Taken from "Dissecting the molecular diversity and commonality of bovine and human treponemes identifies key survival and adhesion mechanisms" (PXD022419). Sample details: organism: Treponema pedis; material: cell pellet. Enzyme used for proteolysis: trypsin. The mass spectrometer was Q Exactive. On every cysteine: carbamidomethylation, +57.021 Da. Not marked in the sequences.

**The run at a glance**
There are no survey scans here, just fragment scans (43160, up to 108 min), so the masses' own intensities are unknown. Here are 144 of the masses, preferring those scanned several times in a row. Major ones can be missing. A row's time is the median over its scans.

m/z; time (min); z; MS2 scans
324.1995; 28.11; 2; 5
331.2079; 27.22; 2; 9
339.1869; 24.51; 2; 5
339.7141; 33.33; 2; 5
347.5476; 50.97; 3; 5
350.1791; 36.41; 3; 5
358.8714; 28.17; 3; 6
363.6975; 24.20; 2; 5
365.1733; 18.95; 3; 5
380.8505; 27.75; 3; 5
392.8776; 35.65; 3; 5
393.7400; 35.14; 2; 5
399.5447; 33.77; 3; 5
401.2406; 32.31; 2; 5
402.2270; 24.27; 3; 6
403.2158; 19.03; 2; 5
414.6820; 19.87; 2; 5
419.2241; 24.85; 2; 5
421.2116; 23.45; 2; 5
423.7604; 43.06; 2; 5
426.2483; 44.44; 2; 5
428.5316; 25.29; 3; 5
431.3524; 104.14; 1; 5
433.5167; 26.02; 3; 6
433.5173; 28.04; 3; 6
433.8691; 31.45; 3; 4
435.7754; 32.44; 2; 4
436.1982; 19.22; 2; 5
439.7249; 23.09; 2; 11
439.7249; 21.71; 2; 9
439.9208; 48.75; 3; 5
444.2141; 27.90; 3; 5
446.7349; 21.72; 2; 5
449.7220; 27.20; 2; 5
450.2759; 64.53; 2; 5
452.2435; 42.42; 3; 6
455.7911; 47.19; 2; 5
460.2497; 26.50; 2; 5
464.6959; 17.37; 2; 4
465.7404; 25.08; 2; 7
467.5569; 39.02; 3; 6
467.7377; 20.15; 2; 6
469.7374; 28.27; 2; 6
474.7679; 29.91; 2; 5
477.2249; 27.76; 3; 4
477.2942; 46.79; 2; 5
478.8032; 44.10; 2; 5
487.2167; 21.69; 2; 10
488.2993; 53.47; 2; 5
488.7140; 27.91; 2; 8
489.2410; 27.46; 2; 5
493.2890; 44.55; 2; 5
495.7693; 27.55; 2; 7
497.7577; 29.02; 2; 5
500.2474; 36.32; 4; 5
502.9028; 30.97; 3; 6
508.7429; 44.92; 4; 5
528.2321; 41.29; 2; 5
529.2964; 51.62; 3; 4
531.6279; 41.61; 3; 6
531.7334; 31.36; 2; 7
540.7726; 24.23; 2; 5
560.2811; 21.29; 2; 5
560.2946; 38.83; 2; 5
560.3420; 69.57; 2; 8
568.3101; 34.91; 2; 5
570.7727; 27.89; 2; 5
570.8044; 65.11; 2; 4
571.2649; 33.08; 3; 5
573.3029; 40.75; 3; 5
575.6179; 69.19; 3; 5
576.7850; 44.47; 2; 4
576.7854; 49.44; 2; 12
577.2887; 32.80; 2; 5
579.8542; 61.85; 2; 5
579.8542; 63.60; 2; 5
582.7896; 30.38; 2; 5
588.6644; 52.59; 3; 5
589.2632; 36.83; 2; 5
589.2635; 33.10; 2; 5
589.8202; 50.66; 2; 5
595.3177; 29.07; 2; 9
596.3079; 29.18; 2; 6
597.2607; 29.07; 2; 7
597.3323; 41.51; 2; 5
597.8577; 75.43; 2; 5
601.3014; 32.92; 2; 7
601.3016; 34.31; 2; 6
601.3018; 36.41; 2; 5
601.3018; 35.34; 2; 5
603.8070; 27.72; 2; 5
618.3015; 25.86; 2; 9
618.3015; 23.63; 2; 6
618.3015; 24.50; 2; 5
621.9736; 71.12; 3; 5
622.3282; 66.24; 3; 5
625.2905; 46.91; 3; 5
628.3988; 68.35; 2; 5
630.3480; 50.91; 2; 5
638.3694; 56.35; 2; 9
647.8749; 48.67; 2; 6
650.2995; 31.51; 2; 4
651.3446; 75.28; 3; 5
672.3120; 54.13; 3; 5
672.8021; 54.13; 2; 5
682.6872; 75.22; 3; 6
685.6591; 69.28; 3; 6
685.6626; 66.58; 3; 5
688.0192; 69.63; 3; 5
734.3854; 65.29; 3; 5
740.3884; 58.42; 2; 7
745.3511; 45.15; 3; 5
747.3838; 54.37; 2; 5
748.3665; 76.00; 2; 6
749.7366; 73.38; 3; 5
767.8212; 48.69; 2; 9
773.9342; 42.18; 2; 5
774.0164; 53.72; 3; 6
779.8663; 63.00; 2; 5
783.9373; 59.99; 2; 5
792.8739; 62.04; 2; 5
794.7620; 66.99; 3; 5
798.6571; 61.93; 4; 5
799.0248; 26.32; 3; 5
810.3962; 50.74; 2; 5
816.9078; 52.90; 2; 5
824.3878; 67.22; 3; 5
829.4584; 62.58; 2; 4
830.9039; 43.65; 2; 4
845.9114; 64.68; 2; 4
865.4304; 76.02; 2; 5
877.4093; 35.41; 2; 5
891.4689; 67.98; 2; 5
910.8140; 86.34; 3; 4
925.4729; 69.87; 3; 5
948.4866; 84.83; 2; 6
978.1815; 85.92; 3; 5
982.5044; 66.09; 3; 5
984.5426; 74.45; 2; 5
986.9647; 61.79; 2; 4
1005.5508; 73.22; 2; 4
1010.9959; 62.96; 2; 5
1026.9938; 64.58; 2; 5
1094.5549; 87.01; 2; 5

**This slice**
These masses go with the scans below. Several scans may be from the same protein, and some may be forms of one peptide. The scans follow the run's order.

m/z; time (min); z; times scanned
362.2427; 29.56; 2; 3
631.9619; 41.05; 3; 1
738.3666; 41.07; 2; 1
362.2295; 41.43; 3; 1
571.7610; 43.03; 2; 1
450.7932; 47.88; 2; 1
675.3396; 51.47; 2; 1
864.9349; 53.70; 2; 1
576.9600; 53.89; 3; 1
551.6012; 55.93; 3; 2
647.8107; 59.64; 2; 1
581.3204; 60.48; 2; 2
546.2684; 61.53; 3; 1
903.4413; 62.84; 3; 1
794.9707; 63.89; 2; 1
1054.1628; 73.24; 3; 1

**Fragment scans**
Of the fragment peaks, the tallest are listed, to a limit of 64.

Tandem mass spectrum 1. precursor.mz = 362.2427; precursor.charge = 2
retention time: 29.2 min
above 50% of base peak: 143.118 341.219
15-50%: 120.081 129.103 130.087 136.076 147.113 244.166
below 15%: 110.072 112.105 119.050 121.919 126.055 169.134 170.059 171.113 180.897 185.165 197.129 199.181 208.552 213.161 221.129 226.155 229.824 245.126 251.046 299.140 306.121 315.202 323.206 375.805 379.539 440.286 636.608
Candidate sequences:
1. GIIVPPK (high, 98%)
Source protein: Beta sliding clamp (dnaN, S5ZL25, Treponema pedis)
Peak annotations: y(1)-H2O at 129.103, y(1)-NH3 at 130.087, a(2) at 143.118, y(1) at 147.113, int(VP-CO) at 169.134, b(2) at 171.113, int(IV-CO) at 185.165, int(VP) at 197.129, int(IV) at 213.161, y(2)-H2O at 226.155, y(2) at 244.166, y(3)-H2O at 323.206, y(3) at 341.219, y(4) at 440.286

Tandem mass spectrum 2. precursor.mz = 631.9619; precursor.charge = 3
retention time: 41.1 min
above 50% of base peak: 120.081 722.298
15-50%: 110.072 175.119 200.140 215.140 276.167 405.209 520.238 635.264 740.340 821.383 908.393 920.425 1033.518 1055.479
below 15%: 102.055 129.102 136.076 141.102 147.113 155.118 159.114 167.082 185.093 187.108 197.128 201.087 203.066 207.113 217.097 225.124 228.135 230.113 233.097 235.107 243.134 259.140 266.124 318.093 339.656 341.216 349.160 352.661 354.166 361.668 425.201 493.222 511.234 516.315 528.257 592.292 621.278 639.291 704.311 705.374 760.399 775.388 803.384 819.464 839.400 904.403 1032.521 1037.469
Candidate sequences:
1. EMIHQTVFSVSDDETR (fairly high, 95%)
Source protein: Beta sliding clamp (dnaN, S5ZL25, Treponema pedis)
Peak annotations: a(1) at 102.055, immonium H at 110.072, immonium F at 120.081, int(SV-CO) at 159.114, y(1) at 175.119, int(SV) at 187.108, int(SD) at 203.066, int(FS-CO) at 207.113, int(FS-H2O) at 217.097, int(QT) at 230.113, a(2) at 233.097, int(FS) at 235.107, y(2)-NH3 at 259.140, int(HQ) at 266.124, y(2) at 276.167, int(SDD) at 318.093, b(6)-H2O(2+) at 361.668, y(3) at 405.209, b(4)-H2O at 493.222, b(4) at 511.234, y(4) at 520.238, b(9)-H2O(2+) at 528.257, b(5)-H2O at 621.278, y(5) at 635.264, b(5) at 639.291, y(6) at 722.298, b(6) at 740.340, b(7) at 839.400, y(8) at 908.393, y(9)-H2O at 1037.469, y(9) at 1055.479

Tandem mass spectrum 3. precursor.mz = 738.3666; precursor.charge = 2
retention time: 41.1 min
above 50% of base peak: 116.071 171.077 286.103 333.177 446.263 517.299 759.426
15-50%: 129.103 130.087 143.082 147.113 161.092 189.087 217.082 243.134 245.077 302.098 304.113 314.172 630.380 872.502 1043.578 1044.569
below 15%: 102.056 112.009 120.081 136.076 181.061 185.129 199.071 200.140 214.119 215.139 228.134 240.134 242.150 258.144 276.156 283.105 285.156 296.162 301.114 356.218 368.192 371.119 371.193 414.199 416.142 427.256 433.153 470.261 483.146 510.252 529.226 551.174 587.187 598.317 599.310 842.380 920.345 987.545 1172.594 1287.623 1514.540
Candidate sequences:
1. STDEGNIEIAIGEK (high, 99%)
Source protein: Beta sliding clamp (dnaN, S5ZL25, Treponema pedis)
Peak annotations: immonium E at 102.056, y(1)-H2O at 129.103, y(1)-NH3 at 130.087, y(1) at 147.113, a(2) at 161.092, b(2)-H2O at 171.077, int(IA) at 185.129, b(2) at 189.087, int(TD-H2O) at 199.071, int(NI-CO) at 200.140, int(IE-CO) at 215.139, int(TD) at 217.082, int(NI) at 228.134, int(AIG) at 242.150, int(IE) at 243.134, int(DE) at 245.077, y(2)-H2O at 258.144, y(2) at 276.156, int(EGN-H2O) at 283.105, int(GNI) at 285.156, b(3)-H2O at 286.103, int(EIA-H2O) at 296.162, int(EGN) at 301.114, int(DEG) at 302.098, b(3) at 304.113, int(EIA) at 314.172, y(3) at 333.177, int(IEI) at 356.218, int(AIGE) at 371.193, int(EGNI) at 414.199, int(DEGN) at 416.142, int(IEIA) at 427.256, b(4) at 433.153, y(4) at 446.263, int(NIEI) at 470.261, y(5) at 517.299, b(6)-NH3 at 587.187, y(6) at 630.380, y(7) at 759.426, y(8) at 872.502, y(10) at 1043.578, y(12) at 1287.623

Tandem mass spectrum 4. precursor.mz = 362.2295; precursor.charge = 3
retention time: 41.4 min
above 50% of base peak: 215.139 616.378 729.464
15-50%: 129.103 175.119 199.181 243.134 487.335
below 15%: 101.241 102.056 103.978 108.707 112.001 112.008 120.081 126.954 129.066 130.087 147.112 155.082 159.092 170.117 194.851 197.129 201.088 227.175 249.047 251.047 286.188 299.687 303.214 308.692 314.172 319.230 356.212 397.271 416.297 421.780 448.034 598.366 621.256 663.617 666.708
Candidate sequences:
1. IELIEALKR (high, 99%)
Source protein: Beta sliding clamp (dnaN, S5ZL25, Treponema pedis)
Peak annotations: immonium E at 102.056, y(1) at 175.119, int(LI-CO) at 199.181, int(EA) at 201.088, a(2) at 215.139, int(LI) at 227.175, b(2) at 243.134, y(2)-NH3 at 286.188, y(5)-H2O(2+) at 299.687, y(2) at 303.214, y(5)(2+) at 308.692, int(IEA) at 314.172, y(3) at 416.297, y(7)(2+) at 421.780, y(4) at 487.335, y(5)-H2O at 598.366, y(5) at 616.378, y(6) at 729.464

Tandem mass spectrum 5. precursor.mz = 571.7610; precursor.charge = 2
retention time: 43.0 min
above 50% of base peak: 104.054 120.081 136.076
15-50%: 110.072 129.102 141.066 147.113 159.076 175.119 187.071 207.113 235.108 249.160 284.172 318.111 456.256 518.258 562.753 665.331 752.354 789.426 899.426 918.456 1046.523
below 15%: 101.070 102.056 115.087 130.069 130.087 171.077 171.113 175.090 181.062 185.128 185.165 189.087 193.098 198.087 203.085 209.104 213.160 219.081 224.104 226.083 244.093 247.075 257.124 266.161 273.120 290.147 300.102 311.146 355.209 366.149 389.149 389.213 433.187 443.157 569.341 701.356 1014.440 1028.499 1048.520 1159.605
Candidate sequences:
1. QDFSFEVDR (high, 99%)
Source protein: Beta sliding clamp (dnaN, S5ZL25, Treponema pedis)
Peak annotations: a(1) at 101.070, immonium E at 102.056, immonium F at 120.081, y(1) at 175.119, b(2)-H2O at 226.083, b(2) at 244.093, y(2)-NH3 at 273.120, y(2) at 290.147, y(3) at 389.213, y(4) at 518.258, p-H2O(2+) at 562.753, y(5) at 665.331, y(6) at 752.354, y(7) at 899.426
Probably co-isolated: ADMAYIGAEGYITAHK, charge 3, m/z 570.95; its peaks: y(1) at 147.113, b(2) at 187.071, y(2) at 284.172, b(3) at 318.111, y(3) at 355.209, b(4) at 389.149, y(4) at 456.256, y(5) at 569.341, y(7) at 789.426, y(10) at 1046.523, y(11) at 1159.605

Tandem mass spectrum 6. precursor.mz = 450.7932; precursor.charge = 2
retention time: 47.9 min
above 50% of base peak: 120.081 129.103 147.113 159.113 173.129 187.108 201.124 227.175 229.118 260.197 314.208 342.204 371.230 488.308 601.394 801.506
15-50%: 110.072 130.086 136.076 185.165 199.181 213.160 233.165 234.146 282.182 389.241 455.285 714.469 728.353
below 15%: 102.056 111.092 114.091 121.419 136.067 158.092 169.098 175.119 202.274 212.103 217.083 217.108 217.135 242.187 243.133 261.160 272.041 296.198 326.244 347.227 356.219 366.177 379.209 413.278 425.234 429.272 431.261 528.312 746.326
Candidate sequences:
1. VSLLVELK (high, 99%)
Source protein: Beta sliding clamp (dnaN, S5ZL25, Treponema pedis)
Peak annotations: immonium E at 102.056, y(1)-H2O at 129.103, y(1)-NH3 at 130.086, y(1) at 147.113, a(2) at 159.113, b(2)-H2O at 169.098, int(SL-CO) at 173.129, int(LV-CO) at 185.165, b(2) at 187.108, int(LL-CO) at 199.181, int(SL) at 201.124, int(LV) at 213.160, int(LL) at 227.175, int(VE) at 229.118, y(2)-H2O at 242.187, int(EL) at 243.133, y(2) at 260.197, b(3)-H2O at 282.182, int(SLL-H2O) at 296.198, int(SLL) at 314.208, int(LLV) at 326.244, int(LVE) at 342.204, y(3)-H2O at 371.230, y(3) at 389.241, b(4) at 413.278, int(LLVE) at 455.285, y(4) at 488.308, y(5) at 601.394, y(6) at 714.469, y(7) at 801.506

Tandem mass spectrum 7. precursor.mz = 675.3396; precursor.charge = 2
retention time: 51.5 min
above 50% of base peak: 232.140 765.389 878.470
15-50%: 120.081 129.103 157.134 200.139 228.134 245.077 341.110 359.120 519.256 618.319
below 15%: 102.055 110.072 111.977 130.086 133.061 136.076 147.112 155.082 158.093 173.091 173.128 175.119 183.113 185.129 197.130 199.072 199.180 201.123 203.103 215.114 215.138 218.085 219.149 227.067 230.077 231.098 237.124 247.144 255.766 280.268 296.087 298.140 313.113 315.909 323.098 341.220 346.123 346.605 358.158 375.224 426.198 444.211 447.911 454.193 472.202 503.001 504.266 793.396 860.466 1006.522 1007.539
Candidate sequences:
1. EDNLIFVATDGR (high, 99%)
Source protein: Beta sliding clamp (dnaN, S5ZL25, Treponema pedis)
Peak annotations: a(1) at 102.055, immonium F at 120.081, int(AT-H2O) at 155.082, y(1)-NH3 at 158.093, int(AT) at 173.091, y(1) at 175.119, int(NL-CO) at 200.139, y(2)-NH3 at 215.114, int(FV-CO) at 219.149, b(2)-H2O at 227.067, int(NL) at 228.134, int(DN) at 230.077, y(2) at 232.140, b(2) at 245.077, int(FV) at 247.144, b(3)-H2O at 341.110, int(NLI) at 341.220, b(3) at 359.120, a(4) at 444.211, b(4)-H2O at 454.193, b(4) at 472.202, y(5) at 519.256, y(6) at 618.319, y(7) at 765.389, y(8)-H2O at 860.466, y(8) at 878.470

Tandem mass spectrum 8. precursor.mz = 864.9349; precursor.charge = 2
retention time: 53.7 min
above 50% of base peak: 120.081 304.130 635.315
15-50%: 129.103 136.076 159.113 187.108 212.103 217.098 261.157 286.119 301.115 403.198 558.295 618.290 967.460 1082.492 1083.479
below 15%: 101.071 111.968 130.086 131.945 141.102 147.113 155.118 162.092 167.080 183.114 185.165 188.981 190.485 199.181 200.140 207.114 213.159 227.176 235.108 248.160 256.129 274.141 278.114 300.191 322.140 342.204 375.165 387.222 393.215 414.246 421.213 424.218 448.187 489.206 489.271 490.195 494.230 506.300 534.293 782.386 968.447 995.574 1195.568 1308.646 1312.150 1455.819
Candidate sequences:
1. FSSVLIDGQFPNYNK (high, 99%)
Source protein: Beta sliding clamp (dnaN, S5ZL25, Treponema pedis)
Peak annotations: immonium Q at 101.071, immonium F at 120.081, y(1)-H2O at 129.103, y(1)-NH3 at 130.086, immonium Y at 136.076, y(1) at 147.113, int(SV-CO) at 159.113, int(VL-CO) at 185.165, int(SV) at 187.108, int(LI-CO) at 199.181, a(2) at 207.114, int(PN) at 212.103, int(VL) at 213.159, b(2)-H2O at 217.098, int(LI) at 227.176, b(2) at 235.108, int(SSV-H2O) at 256.129, y(2) at 261.157, int(SSV) at 274.141, int(NY) at 278.114, int(SVL) at 300.191, int(DGQ) at 301.115, b(3)-H2O at 304.130, b(3) at 322.140, int(LID) at 342.204, int(PNY) at 375.165, int(SSVL) at 387.222, a(4) at 393.215, b(4)-H2O at 403.198, b(4) at 421.213, y(3) at 424.218, int(DGQF) at 448.187, a(5) at 506.300, b(5) at 534.293, y(5)-NH3 at 618.290, y(5) at 635.315, y(6) at 782.386, y(8) at 967.460, y(9) at 1082.492, y(10) at 1195.568, y(11) at 1308.646

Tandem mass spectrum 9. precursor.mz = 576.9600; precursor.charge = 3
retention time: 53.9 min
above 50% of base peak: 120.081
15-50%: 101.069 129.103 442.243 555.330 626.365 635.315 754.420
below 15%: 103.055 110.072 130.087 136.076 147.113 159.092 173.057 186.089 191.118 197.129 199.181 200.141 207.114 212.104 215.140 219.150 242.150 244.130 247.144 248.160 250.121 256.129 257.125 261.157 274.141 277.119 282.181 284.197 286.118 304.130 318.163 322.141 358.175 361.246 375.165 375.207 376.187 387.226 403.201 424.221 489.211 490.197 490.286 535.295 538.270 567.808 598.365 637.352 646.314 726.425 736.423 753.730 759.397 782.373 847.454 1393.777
The same neutral mass as scan 8, at another charge and at about the same time. Recurring here: that scan's b(3), y(1), y(2), y(3), y(5) and y(6).
Candidate sequences:
1. FSSVLIDGQFPNYNK (high, 99%)
Source protein: Beta sliding clamp (dnaN, S5ZL25, Treponema pedis)
Peak annotations: immonium F at 120.081, y(1)-H2O at 129.103, y(1)-NH3 at 130.087, immonium Y at 136.076, y(1) at 147.113, int(DG) at 173.057, int(GQ) at 186.089, a(2) at 207.114, int(PN) at 212.104, y(2)-NH3 at 244.130, int(SSV-H2O) at 256.129, y(2) at 261.157, int(SSV) at 274.141, b(3)-H2O at 304.130, y(5)(2+) at 318.163, b(3) at 322.141, int(PNY) at 375.165, int(SSVL) at 387.226, b(4)-H2O at 403.201, y(3) at 424.221, int(PNYN) at 489.211, y(4) at 538.270, y(5) at 635.315, y(11)-NH3(2+) at 646.314, y(6) at 782.373
Probably co-isolated: IRGDIAQLQVFEITK, charge 3, m/z 577.67; its peaks: y(2) at 248.160, y(3) at 361.246, b(4) at 442.243, y(4) at 490.286, b(5) at 555.330, b(6) at 626.365, y(6) at 736.423, b(7) at 754.420

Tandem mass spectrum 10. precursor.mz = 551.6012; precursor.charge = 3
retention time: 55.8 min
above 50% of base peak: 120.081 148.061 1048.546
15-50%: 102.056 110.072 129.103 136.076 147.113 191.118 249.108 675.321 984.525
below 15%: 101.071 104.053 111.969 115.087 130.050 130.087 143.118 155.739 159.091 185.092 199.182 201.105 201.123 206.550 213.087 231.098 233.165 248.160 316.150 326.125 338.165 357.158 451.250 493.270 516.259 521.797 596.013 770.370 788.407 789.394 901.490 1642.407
Candidate sequences:
1. KDFFHIIM[Oxidation]PMQTE (medium, 75%)
2. KDFFHIIMPM[Oxidation]QTE (very low, 20%)
Localization is not certain.
Source protein: Beta sliding clamp (dnaN, S5ZL25, Treponema pedis)
Peak annotations (first sequence): immonium Q at 101.071, immonium E at 102.056, immonium M at 104.053, immonium H at 110.072, immonium F at 120.081, y(1)-H2O at 130.050, y(1) at 148.061, y(2)-H2O at 231.098, y(2) at 249.108, b(5)(2+) at 338.165, int(PMQ) at 357.158, b(7)(2+) at 451.250, b(8)-NH3(2+) at 516.259, b(5) at 675.321, b(6) at 788.407, b(7) at 901.490, b(8)-CH4SO at 984.525

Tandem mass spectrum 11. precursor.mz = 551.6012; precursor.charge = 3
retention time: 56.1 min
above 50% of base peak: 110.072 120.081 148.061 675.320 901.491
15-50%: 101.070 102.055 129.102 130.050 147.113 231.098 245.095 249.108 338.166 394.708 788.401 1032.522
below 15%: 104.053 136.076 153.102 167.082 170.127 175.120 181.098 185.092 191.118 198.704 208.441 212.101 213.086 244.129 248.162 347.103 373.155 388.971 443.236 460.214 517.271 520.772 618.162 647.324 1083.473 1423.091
Candidate sequences:
1. KDFFHIIMPM[Oxidation]QTE (fairly high, 95%)
2. KDFFHIIM[Oxidation]PMQTE (very low, 5%)
Localization is not certain.
Source protein: Beta sliding clamp (dnaN, S5ZL25, Treponema pedis)
Peak annotations (first sequence): immonium Q at 101.070, immonium E at 102.055, immonium M at 104.053, immonium H at 110.072, immonium F at 120.081, y(1)-H2O at 130.050, y(1) at 148.061, y(2)-H2O at 231.098, b(2) at 244.129, int(PM[Oxidation]) at 245.095, y(2) at 249.108, b(5)(2+) at 338.166, int(PM[Oxidation]Q) at 373.155, b(6)(2+) at 394.708, a(5) at 647.324, b(5) at 675.320, b(6) at 788.401, b(7) at 901.491

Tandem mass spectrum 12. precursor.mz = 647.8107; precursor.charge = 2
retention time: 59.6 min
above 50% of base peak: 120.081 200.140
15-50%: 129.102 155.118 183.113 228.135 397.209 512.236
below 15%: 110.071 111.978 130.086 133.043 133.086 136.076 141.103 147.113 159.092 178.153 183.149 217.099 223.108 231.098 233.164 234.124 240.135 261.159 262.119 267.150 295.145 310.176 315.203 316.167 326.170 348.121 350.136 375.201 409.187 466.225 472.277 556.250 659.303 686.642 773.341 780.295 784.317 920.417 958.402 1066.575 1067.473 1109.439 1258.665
Candidate sequences:
1. NIFFNFN[Deamidated]SYK (high, 99%)
Source protein: Beta sliding clamp (dnaN, S5ZL25, Treponema pedis)
Peak annotations: immonium F at 120.081, y(1)-H2O at 129.102, y(1)-NH3 at 130.086, immonium Y at 136.076, y(1) at 147.113, a(2) at 200.140, b(2) at 228.135, int(IF-CO) at 233.164, int(FN-CO) at 234.124, int(IF) at 261.159, int(FN) at 262.119, int(FF-CO) at 267.150, int(FF) at 295.145, y(2) at 310.176, int(FN[Deamidated]S) at 350.136, b(3) at 375.201, y(3) at 397.209, int(FFN) at 409.187, y(4) at 512.236, y(5) at 659.303, y(6) at 773.341, y(7) at 920.417, y(8) at 1067.473

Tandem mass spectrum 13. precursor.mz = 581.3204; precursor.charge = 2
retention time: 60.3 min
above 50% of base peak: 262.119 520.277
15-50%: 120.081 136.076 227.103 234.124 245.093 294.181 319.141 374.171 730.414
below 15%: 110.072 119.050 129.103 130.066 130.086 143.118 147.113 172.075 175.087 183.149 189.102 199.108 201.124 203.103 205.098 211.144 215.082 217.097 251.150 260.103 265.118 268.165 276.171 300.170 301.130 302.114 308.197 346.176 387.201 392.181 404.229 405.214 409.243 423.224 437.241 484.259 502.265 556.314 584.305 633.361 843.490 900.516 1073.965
Candidate sequences:
1. NFGIPLPEFK (high, 99%)
Source protein: Beta sliding clamp (dnaN, S5ZL25, Treponema pedis)
Peak annotations: immonium F at 120.081, y(1)-H2O at 129.103, y(1)-NH3 at 130.086, y(1) at 147.113, int(IP-CO) at 183.149, int(PE-CO) at 199.108, int(FG) at 205.098, int(IP) at 211.144, int(PE) at 227.103, a(2) at 234.124, b(2)-NH3 at 245.093, b(2) at 262.119, int(GIP) at 268.165, y(2)-H2O at 276.171, y(2) at 294.181, b(3)-H2O at 301.130, b(3)-NH3 at 302.114, int(PLP) at 308.197, b(3) at 319.141, int(PEF) at 374.171, y(3)-H2O at 405.214, y(3) at 423.224, int(PLPE) at 437.241, y(4)-H2O at 502.265, y(4) at 520.277, int(PLPEF) at 584.305, y(5) at 633.361, y(6) at 730.414, y(7) at 843.490, y(8) at 900.516

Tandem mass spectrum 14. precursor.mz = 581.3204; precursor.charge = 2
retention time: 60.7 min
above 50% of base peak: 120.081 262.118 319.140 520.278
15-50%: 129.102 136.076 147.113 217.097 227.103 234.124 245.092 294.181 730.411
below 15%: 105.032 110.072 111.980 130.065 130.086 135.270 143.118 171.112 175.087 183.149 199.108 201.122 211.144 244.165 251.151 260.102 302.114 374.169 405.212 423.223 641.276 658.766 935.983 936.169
The same precursor as scan 13 and at about the same time. The peaks in common include scan 13's b(2), b(3), y(1), y(2), y(3), y(4) and y(6).
Candidate sequences:
1. NFGIPLPEFK (high, 99%)
Source protein: Beta sliding clamp (dnaN, S5ZL25, Treponema pedis)
Peak annotations: immonium F at 120.081, y(1)-H2O at 129.102, y(1)-NH3 at 130.086, int(GI-CO) at 143.118, y(1) at 147.113, int(GI) at 171.112, int(IP-CO) at 183.149, int(PE-CO) at 199.108, int(IP) at 211.144, int(PE) at 227.103, a(2) at 234.124, b(2)-NH3 at 245.092, b(2) at 262.118, y(2) at 294.181, b(3)-NH3 at 302.114, b(3) at 319.140, int(PEF) at 374.169, y(3)-H2O at 405.212, y(3) at 423.223, y(4) at 520.278, y(6) at 730.411

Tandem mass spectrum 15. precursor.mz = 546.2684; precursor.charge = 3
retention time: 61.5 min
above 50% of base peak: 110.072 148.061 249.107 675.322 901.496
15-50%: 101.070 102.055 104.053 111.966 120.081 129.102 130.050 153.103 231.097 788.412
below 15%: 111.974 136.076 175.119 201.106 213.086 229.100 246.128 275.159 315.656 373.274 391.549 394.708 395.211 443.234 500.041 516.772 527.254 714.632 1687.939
Relative to scan 11, the neutral mass is about 16.00 Da lighter. Recurring here: scan 11's b(5), b(6), b(6)(2+), b(7), y(1) and y(2).
Candidate sequences:
1. KDFFHIIMPMQTE (high, 99%)
Source protein: Beta sliding clamp (dnaN, S5ZL25, Treponema pedis)
Peak annotations: immonium Q at 101.070, immonium E at 102.055, immonium M at 104.053, immonium H at 110.072, immonium F at 120.081, y(1)-H2O at 130.050, y(1) at 148.061, int(MP-CO) at 201.106, int(MP) at 229.100, y(2)-H2O at 231.097, y(2) at 249.107, b(6)(2+) at 394.708, b(8)(2+) at 516.772, b(5) at 675.322, b(6) at 788.412, b(7) at 901.496

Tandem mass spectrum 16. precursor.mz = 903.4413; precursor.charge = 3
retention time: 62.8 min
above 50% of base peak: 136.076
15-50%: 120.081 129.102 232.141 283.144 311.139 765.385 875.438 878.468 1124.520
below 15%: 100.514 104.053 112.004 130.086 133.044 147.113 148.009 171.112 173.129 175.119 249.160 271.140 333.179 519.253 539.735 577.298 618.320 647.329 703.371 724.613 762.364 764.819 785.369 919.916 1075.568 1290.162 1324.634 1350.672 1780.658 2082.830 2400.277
Compared with scan 7, the neutral mass is about 1358.64 Da heavier. Shared peaks include scan 7's y(1), y(2), y(5), y(6), y(7) and y(8).
Candidate sequences:
1. YFMNGVYIENKEDNLIFVATDGR (fairly high, 90%)
Source protein: Beta sliding clamp (dnaN, S5ZL25, Treponema pedis)
Peak annotations: immonium M at 104.053, immonium F at 120.081, immonium Y at 136.076, int(VA) at 171.112, y(1) at 175.119, y(2) at 232.141, int(NGV) at 271.140, a(2) at 283.144, b(2) at 311.139, y(5) at 519.253, y(6) at 618.320, y(7) at 765.385, y(8) at 878.468

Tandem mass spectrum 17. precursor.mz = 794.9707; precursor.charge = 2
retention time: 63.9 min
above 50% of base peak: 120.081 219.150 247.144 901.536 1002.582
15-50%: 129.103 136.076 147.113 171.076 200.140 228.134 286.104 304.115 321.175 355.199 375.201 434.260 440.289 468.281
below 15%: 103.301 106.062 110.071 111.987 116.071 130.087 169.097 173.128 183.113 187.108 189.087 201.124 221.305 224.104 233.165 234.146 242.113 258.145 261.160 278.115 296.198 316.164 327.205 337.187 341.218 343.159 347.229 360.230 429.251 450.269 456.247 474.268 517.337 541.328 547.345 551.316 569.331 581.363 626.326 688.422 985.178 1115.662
Candidate sequences:
1. VFLNITPGSLIISSK (high, 99%)
Source protein: Beta sliding clamp (dnaN, S5ZL25, Treponema pedis)
Peak annotations: immonium F at 120.081, y(1)-H2O at 129.103, y(1)-NH3 at 130.087, y(1) at 147.113, int(SL-CO) at 173.128, int(SL-H2O) at 183.113, int(LN-CO) at 200.140, int(SL) at 201.124, a(2) at 219.150, int(PGS-H2O) at 224.104, int(LN) at 228.134, int(FL-CO) at 233.165, y(2) at 234.146, int(PGS) at 242.113, b(2) at 247.144, int(GSL) at 258.145, int(FL) at 261.160, y(3) at 321.175, int(LNI) at 341.218, int(TPGS) at 343.159, int(PGSL) at 355.199, b(3) at 360.230, int(FLN) at 375.201, y(4) at 434.260, int(PGSLI) at 468.281, b(4) at 474.268, y(5) at 547.345, int(PGSLII) at 581.363, y(9) at 901.536, y(10) at 1002.582, y(11) at 1115.662

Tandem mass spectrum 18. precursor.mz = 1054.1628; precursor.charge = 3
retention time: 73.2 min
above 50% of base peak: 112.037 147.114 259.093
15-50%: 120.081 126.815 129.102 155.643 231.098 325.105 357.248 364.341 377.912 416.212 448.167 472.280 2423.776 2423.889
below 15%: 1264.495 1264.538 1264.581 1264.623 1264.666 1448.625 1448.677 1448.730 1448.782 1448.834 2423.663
Candidate sequences:
1. EEIPCKYDGNEVMFALNCIYLEDPLK (low, 60%)
2. other (low, 40%)
Source protein: Beta sliding clamp (dnaN, S5ZL25, Treponema pedis), if the peptide is right
Peak annotations: immonium F at 120.081, y(1)-H2O at 129.102, y(1) at 147.114, a(2) at 231.098, b(2) at 259.093, y(3) at 357.248, y(4) at 472.280, y(10) at 1264.623, y(12) at 1448.730

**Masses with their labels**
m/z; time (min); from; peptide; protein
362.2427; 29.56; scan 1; GIIVPPK; dnaN
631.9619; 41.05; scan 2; EMIHQTVFSVSDDETR; dnaN
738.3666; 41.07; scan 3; STDEGNIEIAIGEK; dnaN
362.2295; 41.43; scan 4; IELIEALKR; dnaN
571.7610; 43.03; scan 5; QDFSFEVDR; dnaN
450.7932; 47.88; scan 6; VSLLVELK; dnaN
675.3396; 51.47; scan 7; EDNLIFVATDGR; dnaN
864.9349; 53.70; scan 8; FSSVLIDGQFPNYNK; dnaN
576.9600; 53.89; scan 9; FSSVLIDGQFPNYNK; dnaN
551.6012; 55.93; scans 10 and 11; KDFFHIIMPM[Oxidation]QTE (site uncertain); dnaN
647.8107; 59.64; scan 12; NIFFNFN[Deamidated]SYK; dnaN
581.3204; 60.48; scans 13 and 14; NFGIPLPEFK; dnaN
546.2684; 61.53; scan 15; KDFFHIIMPMQTE; dnaN
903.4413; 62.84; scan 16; YFMNGVYIENKEDNLIFVATDGR; dnaN
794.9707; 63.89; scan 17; VFLNITPGSLIISSK; dnaN
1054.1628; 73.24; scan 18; EEIPCKYDGNEVMFALNCIYLEDPLK (uncertain); dnaN, if the peptide is right

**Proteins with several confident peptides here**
- Scans 1, 2, 3, 4, 5, 6, 7, 8, 9, 10, 11, 12, 13, 14, 15, 16 and 17: 13 peptides of Beta sliding clamp (dnaN, S5ZL25, Treponema pedis). These scans cover residues 137-175, 183-199, 208-246, 252-277, 281-295 and 355-367 of its 367 residues. Scan 18 may belong here too.